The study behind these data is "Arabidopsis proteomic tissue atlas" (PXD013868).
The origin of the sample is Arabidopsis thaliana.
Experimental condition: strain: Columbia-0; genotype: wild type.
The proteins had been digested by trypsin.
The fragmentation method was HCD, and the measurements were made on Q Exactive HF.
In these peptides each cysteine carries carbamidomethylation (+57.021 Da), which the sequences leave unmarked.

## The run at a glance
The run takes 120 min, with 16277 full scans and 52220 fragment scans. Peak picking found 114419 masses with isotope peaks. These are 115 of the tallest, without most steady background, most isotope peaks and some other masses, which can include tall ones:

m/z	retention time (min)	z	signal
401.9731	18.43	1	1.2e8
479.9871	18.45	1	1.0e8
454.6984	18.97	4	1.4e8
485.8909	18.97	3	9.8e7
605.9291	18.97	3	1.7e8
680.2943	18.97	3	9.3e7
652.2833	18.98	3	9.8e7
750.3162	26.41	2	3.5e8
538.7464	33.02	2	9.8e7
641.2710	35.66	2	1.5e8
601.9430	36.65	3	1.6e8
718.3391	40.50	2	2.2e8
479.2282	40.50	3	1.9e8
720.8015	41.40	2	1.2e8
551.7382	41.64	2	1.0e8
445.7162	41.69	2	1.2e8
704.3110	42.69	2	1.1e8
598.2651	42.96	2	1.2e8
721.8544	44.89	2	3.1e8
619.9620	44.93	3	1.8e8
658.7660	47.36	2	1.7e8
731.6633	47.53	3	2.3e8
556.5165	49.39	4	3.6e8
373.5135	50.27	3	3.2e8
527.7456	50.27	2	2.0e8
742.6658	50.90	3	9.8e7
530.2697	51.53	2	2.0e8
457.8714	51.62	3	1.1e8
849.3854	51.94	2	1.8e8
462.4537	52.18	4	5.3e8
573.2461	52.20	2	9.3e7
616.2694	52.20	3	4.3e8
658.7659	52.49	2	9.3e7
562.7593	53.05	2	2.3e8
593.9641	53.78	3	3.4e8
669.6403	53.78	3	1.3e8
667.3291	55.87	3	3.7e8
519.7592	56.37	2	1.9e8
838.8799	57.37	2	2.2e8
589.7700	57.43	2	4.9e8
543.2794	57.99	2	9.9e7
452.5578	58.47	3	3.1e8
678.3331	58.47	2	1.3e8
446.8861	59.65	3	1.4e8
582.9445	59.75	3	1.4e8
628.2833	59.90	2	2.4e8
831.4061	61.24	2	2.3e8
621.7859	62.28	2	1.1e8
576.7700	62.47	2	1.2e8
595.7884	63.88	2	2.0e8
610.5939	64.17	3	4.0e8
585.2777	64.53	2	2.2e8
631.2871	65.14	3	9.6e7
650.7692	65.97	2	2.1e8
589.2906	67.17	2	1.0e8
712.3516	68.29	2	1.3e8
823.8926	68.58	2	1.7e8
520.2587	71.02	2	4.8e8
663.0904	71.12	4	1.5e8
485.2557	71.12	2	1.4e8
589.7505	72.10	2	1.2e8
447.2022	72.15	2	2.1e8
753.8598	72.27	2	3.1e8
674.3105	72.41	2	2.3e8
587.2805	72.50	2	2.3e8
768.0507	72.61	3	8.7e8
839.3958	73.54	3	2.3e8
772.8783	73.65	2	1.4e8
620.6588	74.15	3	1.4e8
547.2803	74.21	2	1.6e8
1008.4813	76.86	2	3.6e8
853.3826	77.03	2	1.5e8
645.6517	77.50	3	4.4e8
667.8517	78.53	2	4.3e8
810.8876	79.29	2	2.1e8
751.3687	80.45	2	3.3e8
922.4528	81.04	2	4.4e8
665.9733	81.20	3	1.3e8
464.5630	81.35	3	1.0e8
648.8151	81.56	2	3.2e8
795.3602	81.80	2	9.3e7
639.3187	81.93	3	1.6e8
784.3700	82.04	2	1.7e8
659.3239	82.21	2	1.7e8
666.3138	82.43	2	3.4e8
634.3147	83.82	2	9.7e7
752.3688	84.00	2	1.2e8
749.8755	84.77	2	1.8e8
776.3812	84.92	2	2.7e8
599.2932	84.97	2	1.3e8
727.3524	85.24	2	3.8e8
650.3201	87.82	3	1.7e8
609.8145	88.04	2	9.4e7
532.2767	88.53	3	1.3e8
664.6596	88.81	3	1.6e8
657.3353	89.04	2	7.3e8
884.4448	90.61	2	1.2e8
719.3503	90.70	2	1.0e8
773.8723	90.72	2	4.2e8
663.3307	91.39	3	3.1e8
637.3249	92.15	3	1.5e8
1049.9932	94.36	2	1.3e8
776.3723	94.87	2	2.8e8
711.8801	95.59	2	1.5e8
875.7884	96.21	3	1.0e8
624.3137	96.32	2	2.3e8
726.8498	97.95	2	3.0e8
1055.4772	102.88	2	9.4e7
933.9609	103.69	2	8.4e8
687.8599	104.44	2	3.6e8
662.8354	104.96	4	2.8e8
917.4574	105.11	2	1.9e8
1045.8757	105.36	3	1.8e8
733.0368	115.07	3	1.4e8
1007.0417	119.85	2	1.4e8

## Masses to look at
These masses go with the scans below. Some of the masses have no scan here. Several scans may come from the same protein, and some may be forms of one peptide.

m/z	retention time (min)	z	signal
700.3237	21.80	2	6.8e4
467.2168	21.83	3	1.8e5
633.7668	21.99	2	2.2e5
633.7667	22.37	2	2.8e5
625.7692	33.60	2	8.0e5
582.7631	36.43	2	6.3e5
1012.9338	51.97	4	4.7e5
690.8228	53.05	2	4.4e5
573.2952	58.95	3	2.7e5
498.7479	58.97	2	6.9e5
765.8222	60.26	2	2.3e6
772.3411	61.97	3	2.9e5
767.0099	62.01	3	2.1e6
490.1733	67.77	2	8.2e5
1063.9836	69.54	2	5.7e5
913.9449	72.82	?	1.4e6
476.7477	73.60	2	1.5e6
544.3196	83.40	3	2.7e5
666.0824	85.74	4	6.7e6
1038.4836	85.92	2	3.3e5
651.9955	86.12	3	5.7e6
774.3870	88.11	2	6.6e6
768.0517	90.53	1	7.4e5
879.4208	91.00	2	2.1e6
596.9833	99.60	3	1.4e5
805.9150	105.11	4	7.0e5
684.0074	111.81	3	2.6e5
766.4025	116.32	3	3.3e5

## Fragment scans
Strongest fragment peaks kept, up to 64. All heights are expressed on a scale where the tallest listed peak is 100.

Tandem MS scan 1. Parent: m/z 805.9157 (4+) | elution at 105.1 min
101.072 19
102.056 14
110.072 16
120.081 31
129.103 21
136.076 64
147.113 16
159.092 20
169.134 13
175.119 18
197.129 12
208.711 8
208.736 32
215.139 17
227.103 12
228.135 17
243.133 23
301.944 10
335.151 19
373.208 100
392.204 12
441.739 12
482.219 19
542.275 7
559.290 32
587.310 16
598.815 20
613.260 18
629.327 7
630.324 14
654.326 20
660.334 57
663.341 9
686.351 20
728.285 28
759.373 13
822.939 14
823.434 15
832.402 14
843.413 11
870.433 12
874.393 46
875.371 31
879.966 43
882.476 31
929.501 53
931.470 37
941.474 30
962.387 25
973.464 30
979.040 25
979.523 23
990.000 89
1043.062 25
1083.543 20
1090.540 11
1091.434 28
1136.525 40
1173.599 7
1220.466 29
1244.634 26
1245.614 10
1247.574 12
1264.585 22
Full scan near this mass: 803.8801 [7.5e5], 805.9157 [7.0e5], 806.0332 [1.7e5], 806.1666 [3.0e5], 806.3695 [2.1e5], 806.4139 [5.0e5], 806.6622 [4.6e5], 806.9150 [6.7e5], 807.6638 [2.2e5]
Interpreted peaks: y1 +K (147.113) | y3 +PE (373.208) | y4 +W (559.290) | y5 +A (630.324) | y6 +E (759.373) | y7 +D (874.393) | y8 +V (973.464) | y9 +Y (1136.525) | y10 +Q (1264.585) | b15^2 (822.939) | b16^2 +N (879.966) | b17^2 +V (929.501) | b18^2 +V (979.040) | b19^2 +Q (1043.062) | y1-H2O (129.103) | imm. Q (101.072) | imm. E (102.056) | imm. H (110.072) | imm. Y (136.076) | imm. W (159.092) | b15^2 isotope (823.434)
Candidate sequences: {"IPVLVHN[Deamidated]GKPVCESLNVVQYVDEAWPEK": 0.70, "something unlisted": 0.30}
From: Glutathione S-transferase U20 (GSTU20, Q8L7C9), if the peptide is right

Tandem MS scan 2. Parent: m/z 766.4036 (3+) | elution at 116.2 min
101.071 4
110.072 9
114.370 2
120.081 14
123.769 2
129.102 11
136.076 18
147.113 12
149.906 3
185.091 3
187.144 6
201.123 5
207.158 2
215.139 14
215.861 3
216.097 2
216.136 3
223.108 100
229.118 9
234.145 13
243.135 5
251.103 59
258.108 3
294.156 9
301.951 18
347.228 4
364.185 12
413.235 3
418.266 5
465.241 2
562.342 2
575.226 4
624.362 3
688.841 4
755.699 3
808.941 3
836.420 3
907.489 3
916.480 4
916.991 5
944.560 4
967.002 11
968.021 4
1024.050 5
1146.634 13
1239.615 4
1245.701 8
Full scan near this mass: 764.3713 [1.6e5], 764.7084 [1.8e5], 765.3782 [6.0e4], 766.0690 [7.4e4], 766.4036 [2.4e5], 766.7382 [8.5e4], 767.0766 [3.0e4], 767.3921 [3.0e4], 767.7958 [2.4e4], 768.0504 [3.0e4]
Interpreted peaks: y1 +K (147.113) | y2 +S (234.145) | y3 +L (347.228) | y4 +A (418.266) | y8 (944.560) | y10 +AM (1146.634) | y11 +V (1245.701) | y14^2 +EEI (808.941) | y16^2 +SQ (916.480) | y17^2 +T (967.002) | b2 +SY (251.103) | b3 +I (364.185) | y1-H2O (129.102) | y2-H2O (216.136) | y4-NH3^2 (201.123) | a2 (223.108) | int. IT-CO (187.144) | int. IT (215.139) | int. SQ (216.097) | int. EI (243.135) | int. QE (258.108) | imm. Q (101.071) | imm. H (110.072) | imm. Y (136.076)
Candidate sequences: {"SYITSQEEIVAMHYLIALSK selected as M+1": 0.99}
From: Tetratricopeptide repeat protein SKI3 (SKI3, F4I3Z5)

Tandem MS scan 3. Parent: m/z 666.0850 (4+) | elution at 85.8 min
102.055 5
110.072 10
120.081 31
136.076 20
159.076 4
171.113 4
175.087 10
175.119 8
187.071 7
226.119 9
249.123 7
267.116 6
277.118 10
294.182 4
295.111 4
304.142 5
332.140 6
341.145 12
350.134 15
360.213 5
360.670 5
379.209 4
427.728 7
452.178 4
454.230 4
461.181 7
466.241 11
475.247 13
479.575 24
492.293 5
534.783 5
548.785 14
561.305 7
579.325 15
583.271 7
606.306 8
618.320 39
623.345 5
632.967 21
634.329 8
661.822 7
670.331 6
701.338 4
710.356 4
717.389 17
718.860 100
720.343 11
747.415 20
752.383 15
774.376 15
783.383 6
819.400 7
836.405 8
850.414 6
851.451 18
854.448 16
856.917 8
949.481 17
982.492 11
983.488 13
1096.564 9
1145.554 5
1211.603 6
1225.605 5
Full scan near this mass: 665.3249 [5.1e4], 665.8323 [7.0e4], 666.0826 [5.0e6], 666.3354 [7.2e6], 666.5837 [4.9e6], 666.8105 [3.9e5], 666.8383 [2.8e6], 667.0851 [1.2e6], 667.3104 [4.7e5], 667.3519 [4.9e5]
Interpreted peaks: no ion series assigned
Candidate sequences: not identified
Several fragments fit a peptide of similar m/z: GEYMVESLEFK/2 at m/z 666.31, with b2 (187.071) | y2 (294.182) | b3 (350.134) | y6 (752.383) | y7 (851.451) | y8 (982.492) | y9 (1145.554)

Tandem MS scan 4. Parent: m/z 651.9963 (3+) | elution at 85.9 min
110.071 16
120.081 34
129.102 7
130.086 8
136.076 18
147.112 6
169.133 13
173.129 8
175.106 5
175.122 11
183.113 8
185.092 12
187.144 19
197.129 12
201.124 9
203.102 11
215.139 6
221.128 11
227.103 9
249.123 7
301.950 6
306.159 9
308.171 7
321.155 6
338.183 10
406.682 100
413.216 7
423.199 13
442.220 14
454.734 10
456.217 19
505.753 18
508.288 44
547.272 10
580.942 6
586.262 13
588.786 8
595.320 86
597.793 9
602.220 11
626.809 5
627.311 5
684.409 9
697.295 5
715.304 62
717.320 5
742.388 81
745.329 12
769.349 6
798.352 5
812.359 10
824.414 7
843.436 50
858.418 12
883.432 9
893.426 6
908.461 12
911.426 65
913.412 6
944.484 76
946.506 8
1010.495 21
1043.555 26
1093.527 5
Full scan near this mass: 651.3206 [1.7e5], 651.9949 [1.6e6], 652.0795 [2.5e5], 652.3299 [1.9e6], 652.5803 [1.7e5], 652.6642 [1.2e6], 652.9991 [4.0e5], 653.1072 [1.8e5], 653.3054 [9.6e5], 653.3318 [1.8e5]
Interpreted peaks: y1 +R (175.122) | y2 +Y (338.183) | y4 +GL (508.288) | y5 +S (595.320) | y6 +F (742.388) | y7 +T (843.436) | y8 +T (944.484) | y9 +V (1043.555) | b3 +IGH (308.171) | b4 +D (423.199) | b5 +Y (586.262) | b6 +E (715.304) | b7 +P (812.359) | b7^2 (406.682) | b8 +V (911.426) | b8^2 (456.217) | b9 +V (1010.495) | b9^2 (505.753) | y2-NH3 (321.155) | y7-H2O^2 (413.216) | y15-H2O^2 (883.432) | b6-H2O (697.295) | b10-H2O (1093.527) | b10-H2O^2 (547.272) | b11-H2O^2 (597.793) | int. PV-CO (169.133) | int. VT-CO (173.129) | int. TT-CO (175.106) | int. VT-H2O (183.113) | int. TT-H2O (185.092) | int. PV (197.129) | int. VT (201.124) | int. TT (203.102) | int. TF-CO (221.128) | int. EP (227.103) | int. TF (249.123) | imm. H (110.071) | imm. F (120.081) | imm. Y (136.076)
Candidate sequences: {"IGHDYEPVVTTFSGLYR": 0.99}
From: Indole-3-acetic acid-amido synthetase GH3.15 (GH3.15, Q8GZ29)

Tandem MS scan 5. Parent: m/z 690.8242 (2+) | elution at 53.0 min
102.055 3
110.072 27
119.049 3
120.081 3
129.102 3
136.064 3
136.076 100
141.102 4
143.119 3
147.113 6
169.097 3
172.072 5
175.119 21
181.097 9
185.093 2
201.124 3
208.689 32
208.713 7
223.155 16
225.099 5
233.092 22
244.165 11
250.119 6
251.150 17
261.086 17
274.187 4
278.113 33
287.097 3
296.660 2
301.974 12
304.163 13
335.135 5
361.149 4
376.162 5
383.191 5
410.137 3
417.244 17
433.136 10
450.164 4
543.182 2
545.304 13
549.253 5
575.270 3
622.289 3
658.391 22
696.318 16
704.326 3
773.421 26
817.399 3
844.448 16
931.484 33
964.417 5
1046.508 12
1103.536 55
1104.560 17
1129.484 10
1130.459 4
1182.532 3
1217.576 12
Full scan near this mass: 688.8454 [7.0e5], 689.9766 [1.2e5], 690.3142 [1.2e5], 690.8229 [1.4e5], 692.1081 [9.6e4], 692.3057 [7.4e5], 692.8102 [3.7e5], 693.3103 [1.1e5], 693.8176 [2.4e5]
Interpreted peaks: y1 +R (175.119) | y2 +E (304.163) | y3 +L (417.244) | y4 +Q (545.304) | y5 +L (658.391) | y6 +D (773.421) | y7 +A (844.448) | y8 +S (931.484) | y9 +D (1046.508) | y10 +G (1103.536) | y11 +N (1217.576) | b2 +YN (278.113) | b3 +G (335.135) | b4 +D (450.164) | b9 (964.417) | b2-NH3 (261.086) | b4-NH3 (433.136) | a2 (250.119) | int. NG (172.072) | int. NGD (287.097) | imm. E (102.055) | imm. Y (136.076)
Candidate sequences: {"YNGDSADLQLER": 0.99}
From: Tubulin beta-1 chain (TUBB1, P12411)

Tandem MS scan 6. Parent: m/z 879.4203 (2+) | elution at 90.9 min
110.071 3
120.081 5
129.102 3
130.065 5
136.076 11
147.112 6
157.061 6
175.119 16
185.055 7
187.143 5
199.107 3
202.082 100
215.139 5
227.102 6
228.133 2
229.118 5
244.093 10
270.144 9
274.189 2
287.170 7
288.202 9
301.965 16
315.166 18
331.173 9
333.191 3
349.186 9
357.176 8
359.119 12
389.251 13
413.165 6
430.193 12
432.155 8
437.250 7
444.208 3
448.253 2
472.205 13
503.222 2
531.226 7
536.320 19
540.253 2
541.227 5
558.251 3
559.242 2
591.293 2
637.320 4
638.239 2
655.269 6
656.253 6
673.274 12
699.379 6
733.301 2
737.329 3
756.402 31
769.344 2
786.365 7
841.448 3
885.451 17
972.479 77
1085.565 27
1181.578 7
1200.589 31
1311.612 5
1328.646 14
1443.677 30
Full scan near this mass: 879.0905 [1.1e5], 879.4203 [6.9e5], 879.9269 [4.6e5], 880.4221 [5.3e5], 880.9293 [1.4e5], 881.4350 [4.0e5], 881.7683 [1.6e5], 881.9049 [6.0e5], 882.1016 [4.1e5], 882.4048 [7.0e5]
Interpreted peaks: y1 +R (175.119) | y2 +L (288.202) | y3 +T (389.251) | y4 +F (536.320) | y5 +Y (699.379) | y6 +G (756.402) | y7 +E (885.451) | y8 +S (972.479) | y9 +I (1085.565) | y10 +D (1200.589) | y11 +Q (1328.646) | y12 +D (1443.677) | b2 +SN (202.082) | b3 +I (315.166) | b4 +D (430.193) | b5 +Q (558.251) | b6 +D (673.274) | b7 +I (786.365) | y11-NH3 (1311.612) | b2-NH3 (185.055) | b4-NH3 (413.165) | b5-NH3 (541.227) | b6-H2O (655.269) | b6-NH3 (656.253) | b7-NH3 (769.344) | a3 (287.170) | int. TL-CO (187.143) | int. TL (215.139) | int. NI (228.133) | int. ID (229.118) | int. DQ (244.093) | int. IDQ (357.176) | int. DQD (359.119) | int. QDIS (444.208) | int. IDQD (472.205) | imm. F (120.081) | imm. Y (136.076)
Candidate sequences: {"SNIDQDISEGYFTLR": 0.99}
From: Uncharacterized protein (C24_LOCUS18143, A0A5S9XST1)

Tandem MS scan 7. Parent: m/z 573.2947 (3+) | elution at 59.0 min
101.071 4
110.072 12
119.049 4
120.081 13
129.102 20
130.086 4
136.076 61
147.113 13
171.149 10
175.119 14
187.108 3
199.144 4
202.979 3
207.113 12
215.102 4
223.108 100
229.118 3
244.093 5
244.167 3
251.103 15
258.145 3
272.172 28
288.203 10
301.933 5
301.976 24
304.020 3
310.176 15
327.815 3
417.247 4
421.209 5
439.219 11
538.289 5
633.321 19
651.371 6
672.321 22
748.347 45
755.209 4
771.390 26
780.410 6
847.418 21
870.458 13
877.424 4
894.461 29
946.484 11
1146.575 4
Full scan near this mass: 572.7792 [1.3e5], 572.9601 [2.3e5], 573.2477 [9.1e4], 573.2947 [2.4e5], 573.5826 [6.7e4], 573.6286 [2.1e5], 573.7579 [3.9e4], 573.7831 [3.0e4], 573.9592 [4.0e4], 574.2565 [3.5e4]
Interpreted peaks: no ion series assigned
Candidate sequences: no confident match

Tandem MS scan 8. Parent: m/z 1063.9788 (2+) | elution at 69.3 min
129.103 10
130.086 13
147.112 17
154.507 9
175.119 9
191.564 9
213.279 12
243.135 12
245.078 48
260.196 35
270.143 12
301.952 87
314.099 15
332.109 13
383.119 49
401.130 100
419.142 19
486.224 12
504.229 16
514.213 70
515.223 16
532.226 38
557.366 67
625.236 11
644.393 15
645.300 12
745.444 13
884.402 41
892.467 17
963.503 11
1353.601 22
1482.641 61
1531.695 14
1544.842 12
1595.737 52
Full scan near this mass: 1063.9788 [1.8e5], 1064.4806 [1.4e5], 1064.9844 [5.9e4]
Interpreted peaks: y1 +K (147.112) | y2 +I (260.196) | y5 +PTV (557.366) | y6 +S (644.393) | y7 +T (745.444) | y8 +M[Oxidation] (892.467) | y9 +A (963.503) | y12 +DDC (1353.601) | y13 +E (1482.641) | y14 +I (1595.737) | b2 +DE (245.078) | b3 +S (332.109) | b4 +S (419.142) | b5 +I (532.226) | b6 +I (645.300) | y1-H2O (129.103) | y1-NH3 (130.086) | b3-H2O (314.099) | b4-H2O (401.130) | b5-H2O (514.213) | a5 (504.229) | int. IE (243.135)
Candidate sequences: {"DESSIIEDDCAM[Oxidation]TSPTVIK": 0.99}
From: SNF1-related protein kinase catalytic subunit alpha KIN11 (KIN11, P92958)

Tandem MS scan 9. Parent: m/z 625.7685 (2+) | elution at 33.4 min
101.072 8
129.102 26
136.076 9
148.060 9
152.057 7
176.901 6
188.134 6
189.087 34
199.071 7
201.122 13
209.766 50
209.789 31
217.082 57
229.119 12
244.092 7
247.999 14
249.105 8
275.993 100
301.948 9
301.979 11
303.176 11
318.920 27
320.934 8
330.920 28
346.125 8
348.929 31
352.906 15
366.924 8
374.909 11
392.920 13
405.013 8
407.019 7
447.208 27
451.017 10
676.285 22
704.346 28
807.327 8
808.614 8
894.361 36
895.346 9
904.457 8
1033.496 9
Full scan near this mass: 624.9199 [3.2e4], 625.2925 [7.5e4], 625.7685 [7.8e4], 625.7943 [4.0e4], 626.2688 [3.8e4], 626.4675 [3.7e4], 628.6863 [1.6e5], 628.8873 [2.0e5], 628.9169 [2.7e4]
Interpreted peaks: y3 +AGR (303.176) | y6 +DEE (676.285) | y7 +M (807.327) | y8 +S (894.361) | b2 +LD (229.119) | a2 (201.122) | imm. Q (101.072)
Candidate sequences: {"LDQSMDEEAGR": 0.90}
From: Potassium transporter 11 (POT11, O64769)

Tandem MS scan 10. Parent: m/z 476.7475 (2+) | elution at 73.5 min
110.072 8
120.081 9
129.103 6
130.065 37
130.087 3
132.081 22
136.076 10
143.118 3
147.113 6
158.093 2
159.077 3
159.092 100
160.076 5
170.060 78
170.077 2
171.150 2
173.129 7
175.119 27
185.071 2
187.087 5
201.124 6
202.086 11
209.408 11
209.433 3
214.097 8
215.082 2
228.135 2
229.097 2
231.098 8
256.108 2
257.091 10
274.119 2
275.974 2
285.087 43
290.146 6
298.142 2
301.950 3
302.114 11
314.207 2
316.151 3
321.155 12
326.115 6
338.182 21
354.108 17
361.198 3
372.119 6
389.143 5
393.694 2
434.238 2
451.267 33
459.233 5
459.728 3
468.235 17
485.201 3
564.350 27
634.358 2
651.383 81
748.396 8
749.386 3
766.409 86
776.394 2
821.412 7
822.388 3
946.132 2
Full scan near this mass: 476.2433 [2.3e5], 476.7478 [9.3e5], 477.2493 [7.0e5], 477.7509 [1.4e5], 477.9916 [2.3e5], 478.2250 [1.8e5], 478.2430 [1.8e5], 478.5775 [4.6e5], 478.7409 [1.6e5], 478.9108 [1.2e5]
Interpreted peaks: y1 +R (175.119) | y2 +Y (338.182) | y3 +L (451.267) | y4 +L (564.350) | y5 +S (651.383) | y6 +D (766.409) | b2 +WD (302.114) | b3 +S (389.143) | y1-NH3 (158.093) | y2-NH3 (321.155) | y3-NH3 (434.238) | y5-NH3 (634.358) | y6-H2O (748.396) | y6-NH3 (749.386) | a2 (274.119) | p-NH3^2 (468.235) | int. SL-CO (173.129) | int. SL (201.124) | int. DSL-H2O (298.142) | int. SLL (314.207) | int. DSL (316.151) | imm. Y (136.076) | imm. W (159.092)
Candidate sequences: {"WDSLLYR": 0.99}
From: O-fucosyltransferase 5 (OFUT5, Q84WU0)

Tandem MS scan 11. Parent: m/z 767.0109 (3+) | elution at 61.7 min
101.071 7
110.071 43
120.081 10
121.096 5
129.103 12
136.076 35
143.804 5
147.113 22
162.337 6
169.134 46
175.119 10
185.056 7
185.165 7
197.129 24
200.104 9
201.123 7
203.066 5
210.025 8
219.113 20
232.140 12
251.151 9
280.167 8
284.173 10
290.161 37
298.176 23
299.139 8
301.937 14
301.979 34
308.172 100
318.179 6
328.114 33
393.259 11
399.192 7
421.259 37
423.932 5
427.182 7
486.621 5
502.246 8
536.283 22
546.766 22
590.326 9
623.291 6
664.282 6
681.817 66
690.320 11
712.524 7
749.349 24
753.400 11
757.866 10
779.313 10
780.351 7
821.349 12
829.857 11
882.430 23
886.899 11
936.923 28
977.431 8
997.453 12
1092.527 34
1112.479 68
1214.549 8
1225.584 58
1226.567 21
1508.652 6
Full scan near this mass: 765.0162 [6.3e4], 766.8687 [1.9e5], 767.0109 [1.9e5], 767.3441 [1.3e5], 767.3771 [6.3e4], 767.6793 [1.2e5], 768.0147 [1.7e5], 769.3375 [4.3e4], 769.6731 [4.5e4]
Interpreted peaks: y1 +K (147.113) | y2 +H (284.173) | y4 +SM (502.246) | y9 (1092.527) | y9^2 (546.766) | y13^2 (829.857) | y15^2 +TL (936.923) | y17^3 +PV (690.320) | b3 +DDP (328.114) | b4 +V (427.182) | y1-H2O (129.103) | y13-NH3^2 (821.349) | a2 (203.066) | int. PVT-H2O (280.167) | int. PVT (298.176) | imm. Q (101.071) | imm. H (110.071) | imm. Y (136.076)
Candidate sequences: {"DDPVTLQYCDPQHIDSMHK": 0.90}
From: peptidyl-tRNA hydrolase (AT9943_LOCUS18824, A0A7G2FBQ3)
Another precursor seems to contribute: GLHLDDEYTASVGR/2 at m/z 766.87, with y1 (175.119) | y2 (232.140) | b3 (308.172) | b4 (421.259) | b5 (536.283) | y6 (590.326) | b7 (780.351) | y8 (882.430) | y9 (997.453)

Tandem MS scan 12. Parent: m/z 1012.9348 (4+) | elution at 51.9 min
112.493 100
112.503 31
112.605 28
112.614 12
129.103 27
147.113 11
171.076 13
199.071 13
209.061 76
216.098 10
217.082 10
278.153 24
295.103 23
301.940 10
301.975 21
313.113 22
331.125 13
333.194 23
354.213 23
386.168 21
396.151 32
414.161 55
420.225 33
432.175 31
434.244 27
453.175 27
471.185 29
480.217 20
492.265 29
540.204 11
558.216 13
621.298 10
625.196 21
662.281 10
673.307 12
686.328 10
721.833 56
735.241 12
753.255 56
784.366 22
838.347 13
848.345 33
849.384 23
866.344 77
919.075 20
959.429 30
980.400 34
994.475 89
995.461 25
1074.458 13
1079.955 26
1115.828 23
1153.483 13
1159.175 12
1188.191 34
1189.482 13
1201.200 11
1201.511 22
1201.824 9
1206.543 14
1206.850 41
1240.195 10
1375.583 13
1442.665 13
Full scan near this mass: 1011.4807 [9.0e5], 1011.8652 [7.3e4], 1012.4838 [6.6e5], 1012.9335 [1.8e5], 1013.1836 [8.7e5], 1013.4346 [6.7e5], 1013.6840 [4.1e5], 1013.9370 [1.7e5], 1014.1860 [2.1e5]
Interpreted peaks: y1 +K (147.113) | y2 +M (278.153) | y4 +GV (434.244) | y6 +HD (686.328) | y9 +GTD (959.429) | y9^2 (480.217) | y10 +D (1074.458) | y11 +D (1189.482) | y12 +W (1375.583) | y16^2 (866.344) | y19^2 +GGN (980.400) | y21^2 +AQ (1079.955) | y35^3 (1206.543) | y36^3 +T (1240.195) | b2 +ES (217.082) | b3 +N (331.125) | b4 +T (432.175) | y1-H2O (129.103) | b2-H2O (199.071) | b3-H2O (313.113) | b4-H2O (414.161) | b5-H2O (471.185) | b6-H2O (558.216) | int. PQK (354.213) | int. NSSP (386.168)
Candidate sequences: {"ESNTGSESNTNSSPQKLEAQGGNGGNQWDDGTDHDGVMK": 0.90}
From: Jacalin-related lectin 5 (JAL5, Q9ZU23)

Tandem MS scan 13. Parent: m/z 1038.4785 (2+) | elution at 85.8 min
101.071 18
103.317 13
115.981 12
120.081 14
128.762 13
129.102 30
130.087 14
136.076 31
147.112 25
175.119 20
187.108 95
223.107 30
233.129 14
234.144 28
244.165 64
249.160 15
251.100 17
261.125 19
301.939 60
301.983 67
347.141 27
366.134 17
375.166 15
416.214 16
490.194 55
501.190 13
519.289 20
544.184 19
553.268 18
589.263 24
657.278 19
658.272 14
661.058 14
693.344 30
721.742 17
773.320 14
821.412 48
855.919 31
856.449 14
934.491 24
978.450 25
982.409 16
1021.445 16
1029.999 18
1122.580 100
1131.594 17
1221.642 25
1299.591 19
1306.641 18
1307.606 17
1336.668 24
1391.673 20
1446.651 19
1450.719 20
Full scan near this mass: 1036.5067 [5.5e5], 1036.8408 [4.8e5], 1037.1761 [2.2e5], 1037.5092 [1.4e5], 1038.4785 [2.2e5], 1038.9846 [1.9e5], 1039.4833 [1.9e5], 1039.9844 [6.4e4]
Interpreted peaks: y1 +K (147.112) | y2 +S (234.144) | y4 +WV (519.289) | y6 +SS (693.344) | y7 +Q (821.412) | y8 +L (934.491) | y10 +ST (1122.580) | y11 +V (1221.642) | y12 +D (1336.668) | y13 +N (1450.719) | y15^2 +PY (855.919) | b2 +SY (251.100) | b3 +D (366.134) | y1-H2O (129.102) | y1-NH3 (130.087) | a2 (223.107) | int. PYN (375.166) | int. LQSS (416.214) | int. DPYN (490.194) | int. PYNDV (589.263) | imm. Q (101.071) | imm. Y (136.076)
Candidate sequences: {"SYDPYNDVSTLQSSWVSK": 0.99}
From: DExH-box ATP-dependent RNA helicase DExH2 (NIH, F4IDQ6)

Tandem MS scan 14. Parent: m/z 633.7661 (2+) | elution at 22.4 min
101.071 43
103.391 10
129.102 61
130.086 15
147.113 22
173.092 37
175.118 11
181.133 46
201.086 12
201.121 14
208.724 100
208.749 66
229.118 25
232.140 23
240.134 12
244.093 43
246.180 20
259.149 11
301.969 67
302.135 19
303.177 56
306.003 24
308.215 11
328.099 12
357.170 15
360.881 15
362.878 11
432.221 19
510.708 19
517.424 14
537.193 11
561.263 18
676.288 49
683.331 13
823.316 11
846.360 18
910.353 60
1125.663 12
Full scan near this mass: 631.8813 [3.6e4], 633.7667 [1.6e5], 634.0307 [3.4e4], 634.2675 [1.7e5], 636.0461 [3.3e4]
Against scan 9, this peptide measures about 16.00 Da heavier. The peaks in common include scan 9's b2, y3 and y6. Shifted by that mass: that scan's y7 to 823.316, y8 to 910.353.
Interpreted peaks: y1 +R (175.118) | y2 +G (232.140) | y3 +A (303.177) | y4 +E (432.221) | y5 +E (561.263) | y6 +D (676.288) | y7 +M[Oxidation] (823.316) | y8 +S (910.353) | b2 +LD (229.118) | b3 +Q (357.170) | y8-CH4SO (846.360) | y9-H2O^2 (510.708) | a2 (201.121) | imm. Q (101.071)
Candidate sequences: {"LDQSM[Oxidation]DEEAGR": 0.99}
From: Potassium transporter 11 (POT11, O64769)

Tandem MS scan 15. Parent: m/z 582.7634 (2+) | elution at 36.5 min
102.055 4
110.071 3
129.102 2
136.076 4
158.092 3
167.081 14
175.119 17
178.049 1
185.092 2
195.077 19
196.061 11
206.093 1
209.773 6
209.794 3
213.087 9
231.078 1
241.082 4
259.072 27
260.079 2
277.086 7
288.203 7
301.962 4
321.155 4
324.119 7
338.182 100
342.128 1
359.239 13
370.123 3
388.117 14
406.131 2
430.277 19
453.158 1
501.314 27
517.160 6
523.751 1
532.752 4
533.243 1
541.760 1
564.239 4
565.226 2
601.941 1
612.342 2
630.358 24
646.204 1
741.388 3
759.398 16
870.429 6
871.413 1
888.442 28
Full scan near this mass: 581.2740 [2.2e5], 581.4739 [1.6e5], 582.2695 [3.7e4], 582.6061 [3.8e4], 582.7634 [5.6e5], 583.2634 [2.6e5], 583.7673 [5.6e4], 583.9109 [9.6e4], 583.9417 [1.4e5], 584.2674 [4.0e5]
Interpreted peaks: y1 +R (175.119) | y2 +L (288.203) | y3 +A (359.239) | y4 +A (430.277) | y5 +A (501.314) | y6 +E (630.358) | y7 +E (759.398) | y8 +E (888.442) | b2 +EM[Oxidation] (277.086) | b3 +E (406.131) | y1-NH3 (158.092) | y6-H2O (612.342) | y7-H2O (741.388) | y8-H2O (870.429) | y8-NH3 (871.413) | b2-CH4SO (213.087) | b2-H2O (259.072) | b3-CH4SO (342.128) | b3-H2O (388.117) | b4-H2O (517.160) | b5-H2O (646.204) | a1 (102.055)
Candidate sequences: {"EM[Oxidation]EEEAAALR": 0.99}
From: Polyadenylate-binding protein 3 (PABN3, Q9LX90)

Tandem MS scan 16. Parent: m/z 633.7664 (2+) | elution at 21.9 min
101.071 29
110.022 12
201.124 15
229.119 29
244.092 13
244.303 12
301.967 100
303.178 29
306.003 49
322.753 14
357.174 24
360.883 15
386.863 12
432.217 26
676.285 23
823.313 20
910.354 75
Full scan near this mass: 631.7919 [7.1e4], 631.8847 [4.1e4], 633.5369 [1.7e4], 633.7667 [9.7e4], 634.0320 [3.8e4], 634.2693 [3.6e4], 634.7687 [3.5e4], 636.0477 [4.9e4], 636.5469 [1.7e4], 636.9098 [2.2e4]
The same precursor as scan 14. The peaks in common include that scan's b2, b3, y3, y4, y6, y7 and y8.
Interpreted peaks: y3 +AGR (303.178) | y4 +E (432.217) | y6 +DE (676.285) | y7 +M[Oxidation] (823.313) | y8 +S (910.354) | b2 +LD (229.119) | b3 +Q (357.174) | a2 (201.124) | int. DQ (244.092) | imm. Q (101.071)
Candidate sequences: {"LDQSM[Oxidation]DEEAGR": 0.99}
From: Potassium transporter 11 (POT11, O64769)

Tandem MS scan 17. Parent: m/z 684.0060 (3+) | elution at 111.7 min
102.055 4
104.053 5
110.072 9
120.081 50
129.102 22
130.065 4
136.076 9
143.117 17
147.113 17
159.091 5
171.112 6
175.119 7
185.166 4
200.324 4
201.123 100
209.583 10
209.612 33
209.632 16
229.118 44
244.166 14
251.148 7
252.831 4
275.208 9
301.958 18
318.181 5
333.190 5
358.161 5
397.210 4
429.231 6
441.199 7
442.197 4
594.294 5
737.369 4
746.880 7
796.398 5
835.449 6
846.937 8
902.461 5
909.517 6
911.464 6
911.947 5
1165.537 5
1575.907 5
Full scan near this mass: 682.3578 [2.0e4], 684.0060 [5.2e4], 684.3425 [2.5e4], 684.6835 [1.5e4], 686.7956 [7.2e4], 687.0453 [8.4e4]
Interpreted peaks: y1 +K (147.113) | y2 +K (275.208) | y13^2 (746.880) | y14^2 +V (796.398) | y15^2 +T (846.937) | y16^2 +E (911.464) | b2 +DL (229.118) | b3 +E (358.161) | y1-H2O (129.102) | y16-H2O^2 (902.461) | b4-H2O (441.199) | a2 (201.123) | int. VA-CO (143.117) | int. VA (171.112) | imm. E (102.055) | imm. H (110.072) | imm. F (120.081) | imm. Y (136.076)
Candidate sequences: {"DLETVVEVAAEHFYGDKK": 0.80, "something unlisted": 0.20}
From: Peroxisome biogenesis protein 16 (PEX16, Q8S8S1), if the peptide is right

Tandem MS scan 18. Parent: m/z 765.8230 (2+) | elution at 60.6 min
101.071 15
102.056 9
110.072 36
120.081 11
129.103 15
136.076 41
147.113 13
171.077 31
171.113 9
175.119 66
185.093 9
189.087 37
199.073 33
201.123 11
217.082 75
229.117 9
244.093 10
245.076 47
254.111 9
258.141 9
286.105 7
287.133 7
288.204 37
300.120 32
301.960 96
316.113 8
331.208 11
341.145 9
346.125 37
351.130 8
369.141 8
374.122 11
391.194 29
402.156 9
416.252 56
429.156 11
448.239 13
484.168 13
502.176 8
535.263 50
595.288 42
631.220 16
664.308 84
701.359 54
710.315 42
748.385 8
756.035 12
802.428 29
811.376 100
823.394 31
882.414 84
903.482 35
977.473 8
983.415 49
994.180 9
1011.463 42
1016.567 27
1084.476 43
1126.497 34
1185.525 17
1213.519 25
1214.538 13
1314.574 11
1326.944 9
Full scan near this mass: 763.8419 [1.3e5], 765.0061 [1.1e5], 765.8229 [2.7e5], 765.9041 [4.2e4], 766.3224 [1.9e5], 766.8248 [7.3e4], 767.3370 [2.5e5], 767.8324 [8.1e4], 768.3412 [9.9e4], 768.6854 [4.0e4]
Interpreted peaks: y1 +R (175.119) | y2 +L (288.204) | y3 +C (448.239) | y4 +S (535.263) | y5 +E (664.308) | y6 +F (811.376) | y7 +A (882.414) | y8 +E (1011.463) | y9 +D (1126.497) | y10 +S (1213.519) | y11 +T (1314.574) | b2 +ES (217.082) | b2-H2O (199.073) | b3-H2O (300.120) | b5-H2O (502.176) | b6-H2O (631.220) | a1 (102.056) | a2 (189.087) | int. DE (245.076) | int. DEA (316.113) | imm. F (120.081)
Candidate sequences: {"ESTSDEAFESCLR": 0.99}
From: Tetratricopeptide repeat protein SKI3 (SKI3, F4I3Z5)

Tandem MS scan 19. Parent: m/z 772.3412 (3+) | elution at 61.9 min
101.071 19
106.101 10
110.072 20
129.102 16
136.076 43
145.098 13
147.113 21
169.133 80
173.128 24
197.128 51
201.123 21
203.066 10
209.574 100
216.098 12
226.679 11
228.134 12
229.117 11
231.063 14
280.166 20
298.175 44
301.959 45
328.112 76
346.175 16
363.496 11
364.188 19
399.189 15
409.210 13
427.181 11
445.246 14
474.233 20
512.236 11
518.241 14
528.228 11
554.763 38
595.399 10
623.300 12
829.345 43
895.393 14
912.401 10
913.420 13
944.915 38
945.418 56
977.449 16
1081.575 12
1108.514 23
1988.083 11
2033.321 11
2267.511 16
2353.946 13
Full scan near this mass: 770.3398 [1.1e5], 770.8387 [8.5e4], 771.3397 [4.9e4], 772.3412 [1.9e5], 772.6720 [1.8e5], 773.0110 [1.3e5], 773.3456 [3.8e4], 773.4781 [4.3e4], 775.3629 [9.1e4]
Compared with scan 11, this peptide measures about 15.99 Da heavier. Shared peaks include scan 11's b3, b4 and y1. Shifted by that mass, divided by the ion's charge: that scan's y4 to 518.241, y9 to 1108.514, y9^2 to 554.763, y15^2 to 944.915.
Interpreted peaks: y1 +K (147.113) | y4 +SM[Oxidation]H (518.241) | y9 (1108.514) | y9^2 (554.763) | y15^2 (944.915) | b2 +DD (231.063) | b3 +P (328.112) | b4 +V (427.181) | b5 +T (528.228) | y1-H2O (129.102) | y13-NH3^2 (829.345) | b6-H2O (623.300) | a2 (203.066) | a4 (399.189) | int. PVT-H2O (280.166) | int. PVT (298.175) | imm. Q (101.071) | imm. H (110.072) | imm. Y (136.076) | y15^2 isotope (945.418)
Candidate sequences: {"DDPVTLQYCDPQHIDSM[Oxidation]HK": 0.90}
From: peptidyl-tRNA hydrolase (AT9943_LOCUS18824, A0A7G2FBQ3)

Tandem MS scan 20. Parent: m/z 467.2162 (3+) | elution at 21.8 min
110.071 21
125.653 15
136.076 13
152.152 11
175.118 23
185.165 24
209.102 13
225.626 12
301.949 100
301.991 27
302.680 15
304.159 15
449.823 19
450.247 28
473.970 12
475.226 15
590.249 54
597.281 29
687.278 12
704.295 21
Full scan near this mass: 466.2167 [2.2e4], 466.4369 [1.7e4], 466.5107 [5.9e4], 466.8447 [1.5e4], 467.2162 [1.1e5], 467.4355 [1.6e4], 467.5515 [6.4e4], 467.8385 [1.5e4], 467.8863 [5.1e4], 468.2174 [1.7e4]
Interpreted peaks: y1 +R (175.118) | y2 +E (304.159) | y4 +NG (475.226) | y5 +D (590.249) | y6 +N (704.295) | b2 +AH (209.102) | b4 +IQ (450.247) | b4^2 (225.626) | b5 +M[Oxidation] (597.281) | y6-NH3 (687.278) | imm. H (110.071)
Candidate sequences: {"AHIQM[Oxidation]VNDNGER": 0.99}
From: 12S seed storage protein CRB (CRB, P15456)

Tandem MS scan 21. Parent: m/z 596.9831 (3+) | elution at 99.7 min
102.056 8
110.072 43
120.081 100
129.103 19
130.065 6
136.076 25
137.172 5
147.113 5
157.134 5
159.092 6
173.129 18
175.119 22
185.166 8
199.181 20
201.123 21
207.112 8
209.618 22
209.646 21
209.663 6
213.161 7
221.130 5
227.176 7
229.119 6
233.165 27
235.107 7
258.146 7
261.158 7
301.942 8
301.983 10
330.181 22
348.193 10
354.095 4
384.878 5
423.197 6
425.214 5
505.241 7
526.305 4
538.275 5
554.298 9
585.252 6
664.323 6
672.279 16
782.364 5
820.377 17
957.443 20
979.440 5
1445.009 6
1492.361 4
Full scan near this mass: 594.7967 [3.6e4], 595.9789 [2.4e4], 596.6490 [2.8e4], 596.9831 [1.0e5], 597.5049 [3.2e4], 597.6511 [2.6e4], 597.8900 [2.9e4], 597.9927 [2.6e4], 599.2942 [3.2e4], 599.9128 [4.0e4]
Interpreted peaks: y1 +R (175.119) | y4 +QSD (505.241) | y7 +SLD (820.377) | y8 +H (957.443) | y12^2 (664.323) | b2 +IS (201.123) | b3 +F (348.193) | b3-H2O (330.181) | a2 (173.129) | int. IV-CO (185.166) | int. SF-CO (207.112) | int. IV (213.161) | int. LD (229.119) | int. FI-CO (233.165) | int. SF (235.107) | int. VSA (258.146) | int. FI (261.158) | imm. H (110.072) | imm. F (120.081)
Candidate sequences: {"ISFIVSAIHSLDQSDR selected as M+1": 0.90}
From: Tetratricopeptide repeat protein SKI3 (SKI3, F4I3Z5)

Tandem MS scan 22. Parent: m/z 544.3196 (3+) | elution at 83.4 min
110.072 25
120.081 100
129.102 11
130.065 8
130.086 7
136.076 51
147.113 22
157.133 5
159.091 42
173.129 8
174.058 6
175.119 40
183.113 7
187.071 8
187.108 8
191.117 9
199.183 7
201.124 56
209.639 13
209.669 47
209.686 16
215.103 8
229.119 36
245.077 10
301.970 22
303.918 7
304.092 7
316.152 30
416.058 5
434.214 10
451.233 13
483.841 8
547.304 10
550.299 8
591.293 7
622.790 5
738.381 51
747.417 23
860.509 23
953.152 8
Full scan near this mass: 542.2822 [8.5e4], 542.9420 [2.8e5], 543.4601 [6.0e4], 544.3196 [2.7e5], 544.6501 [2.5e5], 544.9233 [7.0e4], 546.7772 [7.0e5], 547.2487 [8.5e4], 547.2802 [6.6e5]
Interpreted peaks: no ion series assigned
Candidate sequences: not identified

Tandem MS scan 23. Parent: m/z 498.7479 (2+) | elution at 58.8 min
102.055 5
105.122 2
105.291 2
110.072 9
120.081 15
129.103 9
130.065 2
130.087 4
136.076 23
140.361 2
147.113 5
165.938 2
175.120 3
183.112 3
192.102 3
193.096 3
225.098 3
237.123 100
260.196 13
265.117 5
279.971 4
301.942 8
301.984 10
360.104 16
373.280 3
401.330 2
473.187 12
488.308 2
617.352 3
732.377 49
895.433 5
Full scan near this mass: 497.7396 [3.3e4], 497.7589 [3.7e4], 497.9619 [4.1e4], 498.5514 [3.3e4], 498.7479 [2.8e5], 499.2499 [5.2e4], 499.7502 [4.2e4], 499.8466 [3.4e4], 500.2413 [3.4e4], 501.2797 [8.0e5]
Interpreted peaks: y1 +K (147.113) | y2 +L (260.196) | y3 +L (373.280) | y4 +D (488.308) | y5 +E (617.352) | y6 +D (732.377) | y7 +Y (895.433) | b2 +TY (265.117) | y1-H2O (129.103) | y1-NH3 (130.087) | a2 (237.123) | int. DED (360.104) | int. DEDL (473.187) | imm. E (102.055) | imm. Y (136.076)
Candidate sequences: {"TYDEDLLK": 0.95, "TYEDDLLK": 0.05}
From: a variant or close relative of Indole-3-acetic acid-amido synthetase GH3.15 (GH3.15, Q8GZ29)

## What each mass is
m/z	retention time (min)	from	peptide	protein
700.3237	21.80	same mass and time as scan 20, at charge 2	AHIQM[Oxidation]VNDNGER	CRB
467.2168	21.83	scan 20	AHIQM[Oxidation]VNDNGER	CRB
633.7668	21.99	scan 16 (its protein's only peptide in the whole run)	LDQSM[Oxidation]DEEAGR	POT11 (rests on one peptide)
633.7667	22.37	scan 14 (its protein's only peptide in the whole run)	LDQSM[Oxidation]DEEAGR	POT11 (rests on one peptide)
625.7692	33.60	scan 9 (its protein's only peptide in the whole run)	LDQSMDEEAGR	POT11 (rests on one peptide)
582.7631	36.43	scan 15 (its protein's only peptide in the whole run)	EM[Oxidation]EEEAAALR	PABN3 (rests on one peptide)
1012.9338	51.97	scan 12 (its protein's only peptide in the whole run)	ESNTGSESNTNSSPQKLEAQGGNGGNQWDDGTDHDGVMK	JAL5 (rests on one peptide)
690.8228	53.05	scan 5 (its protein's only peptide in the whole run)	YNGDSADLQLER	TUBB1 (rests on one peptide)
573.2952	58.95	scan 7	no label	-
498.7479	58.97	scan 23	TYDEDLLK	a variant or close relative of GH3.15
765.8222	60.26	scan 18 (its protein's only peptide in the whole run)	ESTSDEAFESCLR	SKI3 (rests on one peptide)
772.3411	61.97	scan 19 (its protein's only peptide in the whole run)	DDPVTLQYCDPQHIDSM[Oxidation]HK	peptidyl-tRNA hydrolase (A0A7G2FBQ3) (rests on one peptide)
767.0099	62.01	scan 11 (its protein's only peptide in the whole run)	DDPVTLQYCDPQHIDSMHK	peptidyl-tRNA hydrolase (A0A7G2FBQ3) (rests on one peptide)
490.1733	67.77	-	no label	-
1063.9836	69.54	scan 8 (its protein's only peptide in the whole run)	DESSIIEDDCAM[Oxidation]TSPTVIK	KIN11 (rests on one peptide)
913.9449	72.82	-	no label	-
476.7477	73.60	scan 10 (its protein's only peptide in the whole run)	WDSLLYR	OFUT5 (rests on one peptide)
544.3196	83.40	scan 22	no label	-
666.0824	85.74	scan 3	no label	-
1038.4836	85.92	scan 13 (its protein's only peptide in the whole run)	SYDPYNDVSTLQSSWVSK	NIH (rests on one peptide)
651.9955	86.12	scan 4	IGHDYEPVVTTFSGLYR	GH3.15
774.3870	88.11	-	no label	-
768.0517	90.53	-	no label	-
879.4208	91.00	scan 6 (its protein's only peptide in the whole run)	SNIDQDISEGYFTLR	Uncharacterized protein (A0A5S9XST1) (rests on one peptide)
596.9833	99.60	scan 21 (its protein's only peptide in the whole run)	ISFIVSAIHSLDQSDR selected as M+1	SKI3 (rests on one peptide)
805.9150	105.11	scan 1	IPVLVHN[Deamidated]GKPVCESLNVVQYVDEAWPEK (uncertain)	GSTU20, if the peptide is right
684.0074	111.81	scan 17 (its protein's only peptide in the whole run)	DLETVVEVAAEHFYGDKK (uncertain)	PEX16, if the peptide is right (rests on one peptide)
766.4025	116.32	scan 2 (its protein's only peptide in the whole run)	SYITSQEEIVAMHYLIALSK selected as M+1	SKI3 (rests on one peptide)

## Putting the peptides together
- Scans 2, 18 and 21: 3 peptides of Tetratricopeptide repeat protein SKI3 (SKI3, F4I3Z5). These scans cover residues 459-471, 667-682 and 692-711 of its 1168 residues.
- Scans 4 and 23: 2 peptides of Indole-3-acetic acid-amido synthetase GH3.15 (GH3.15, Q8GZ29) or of its close relatives.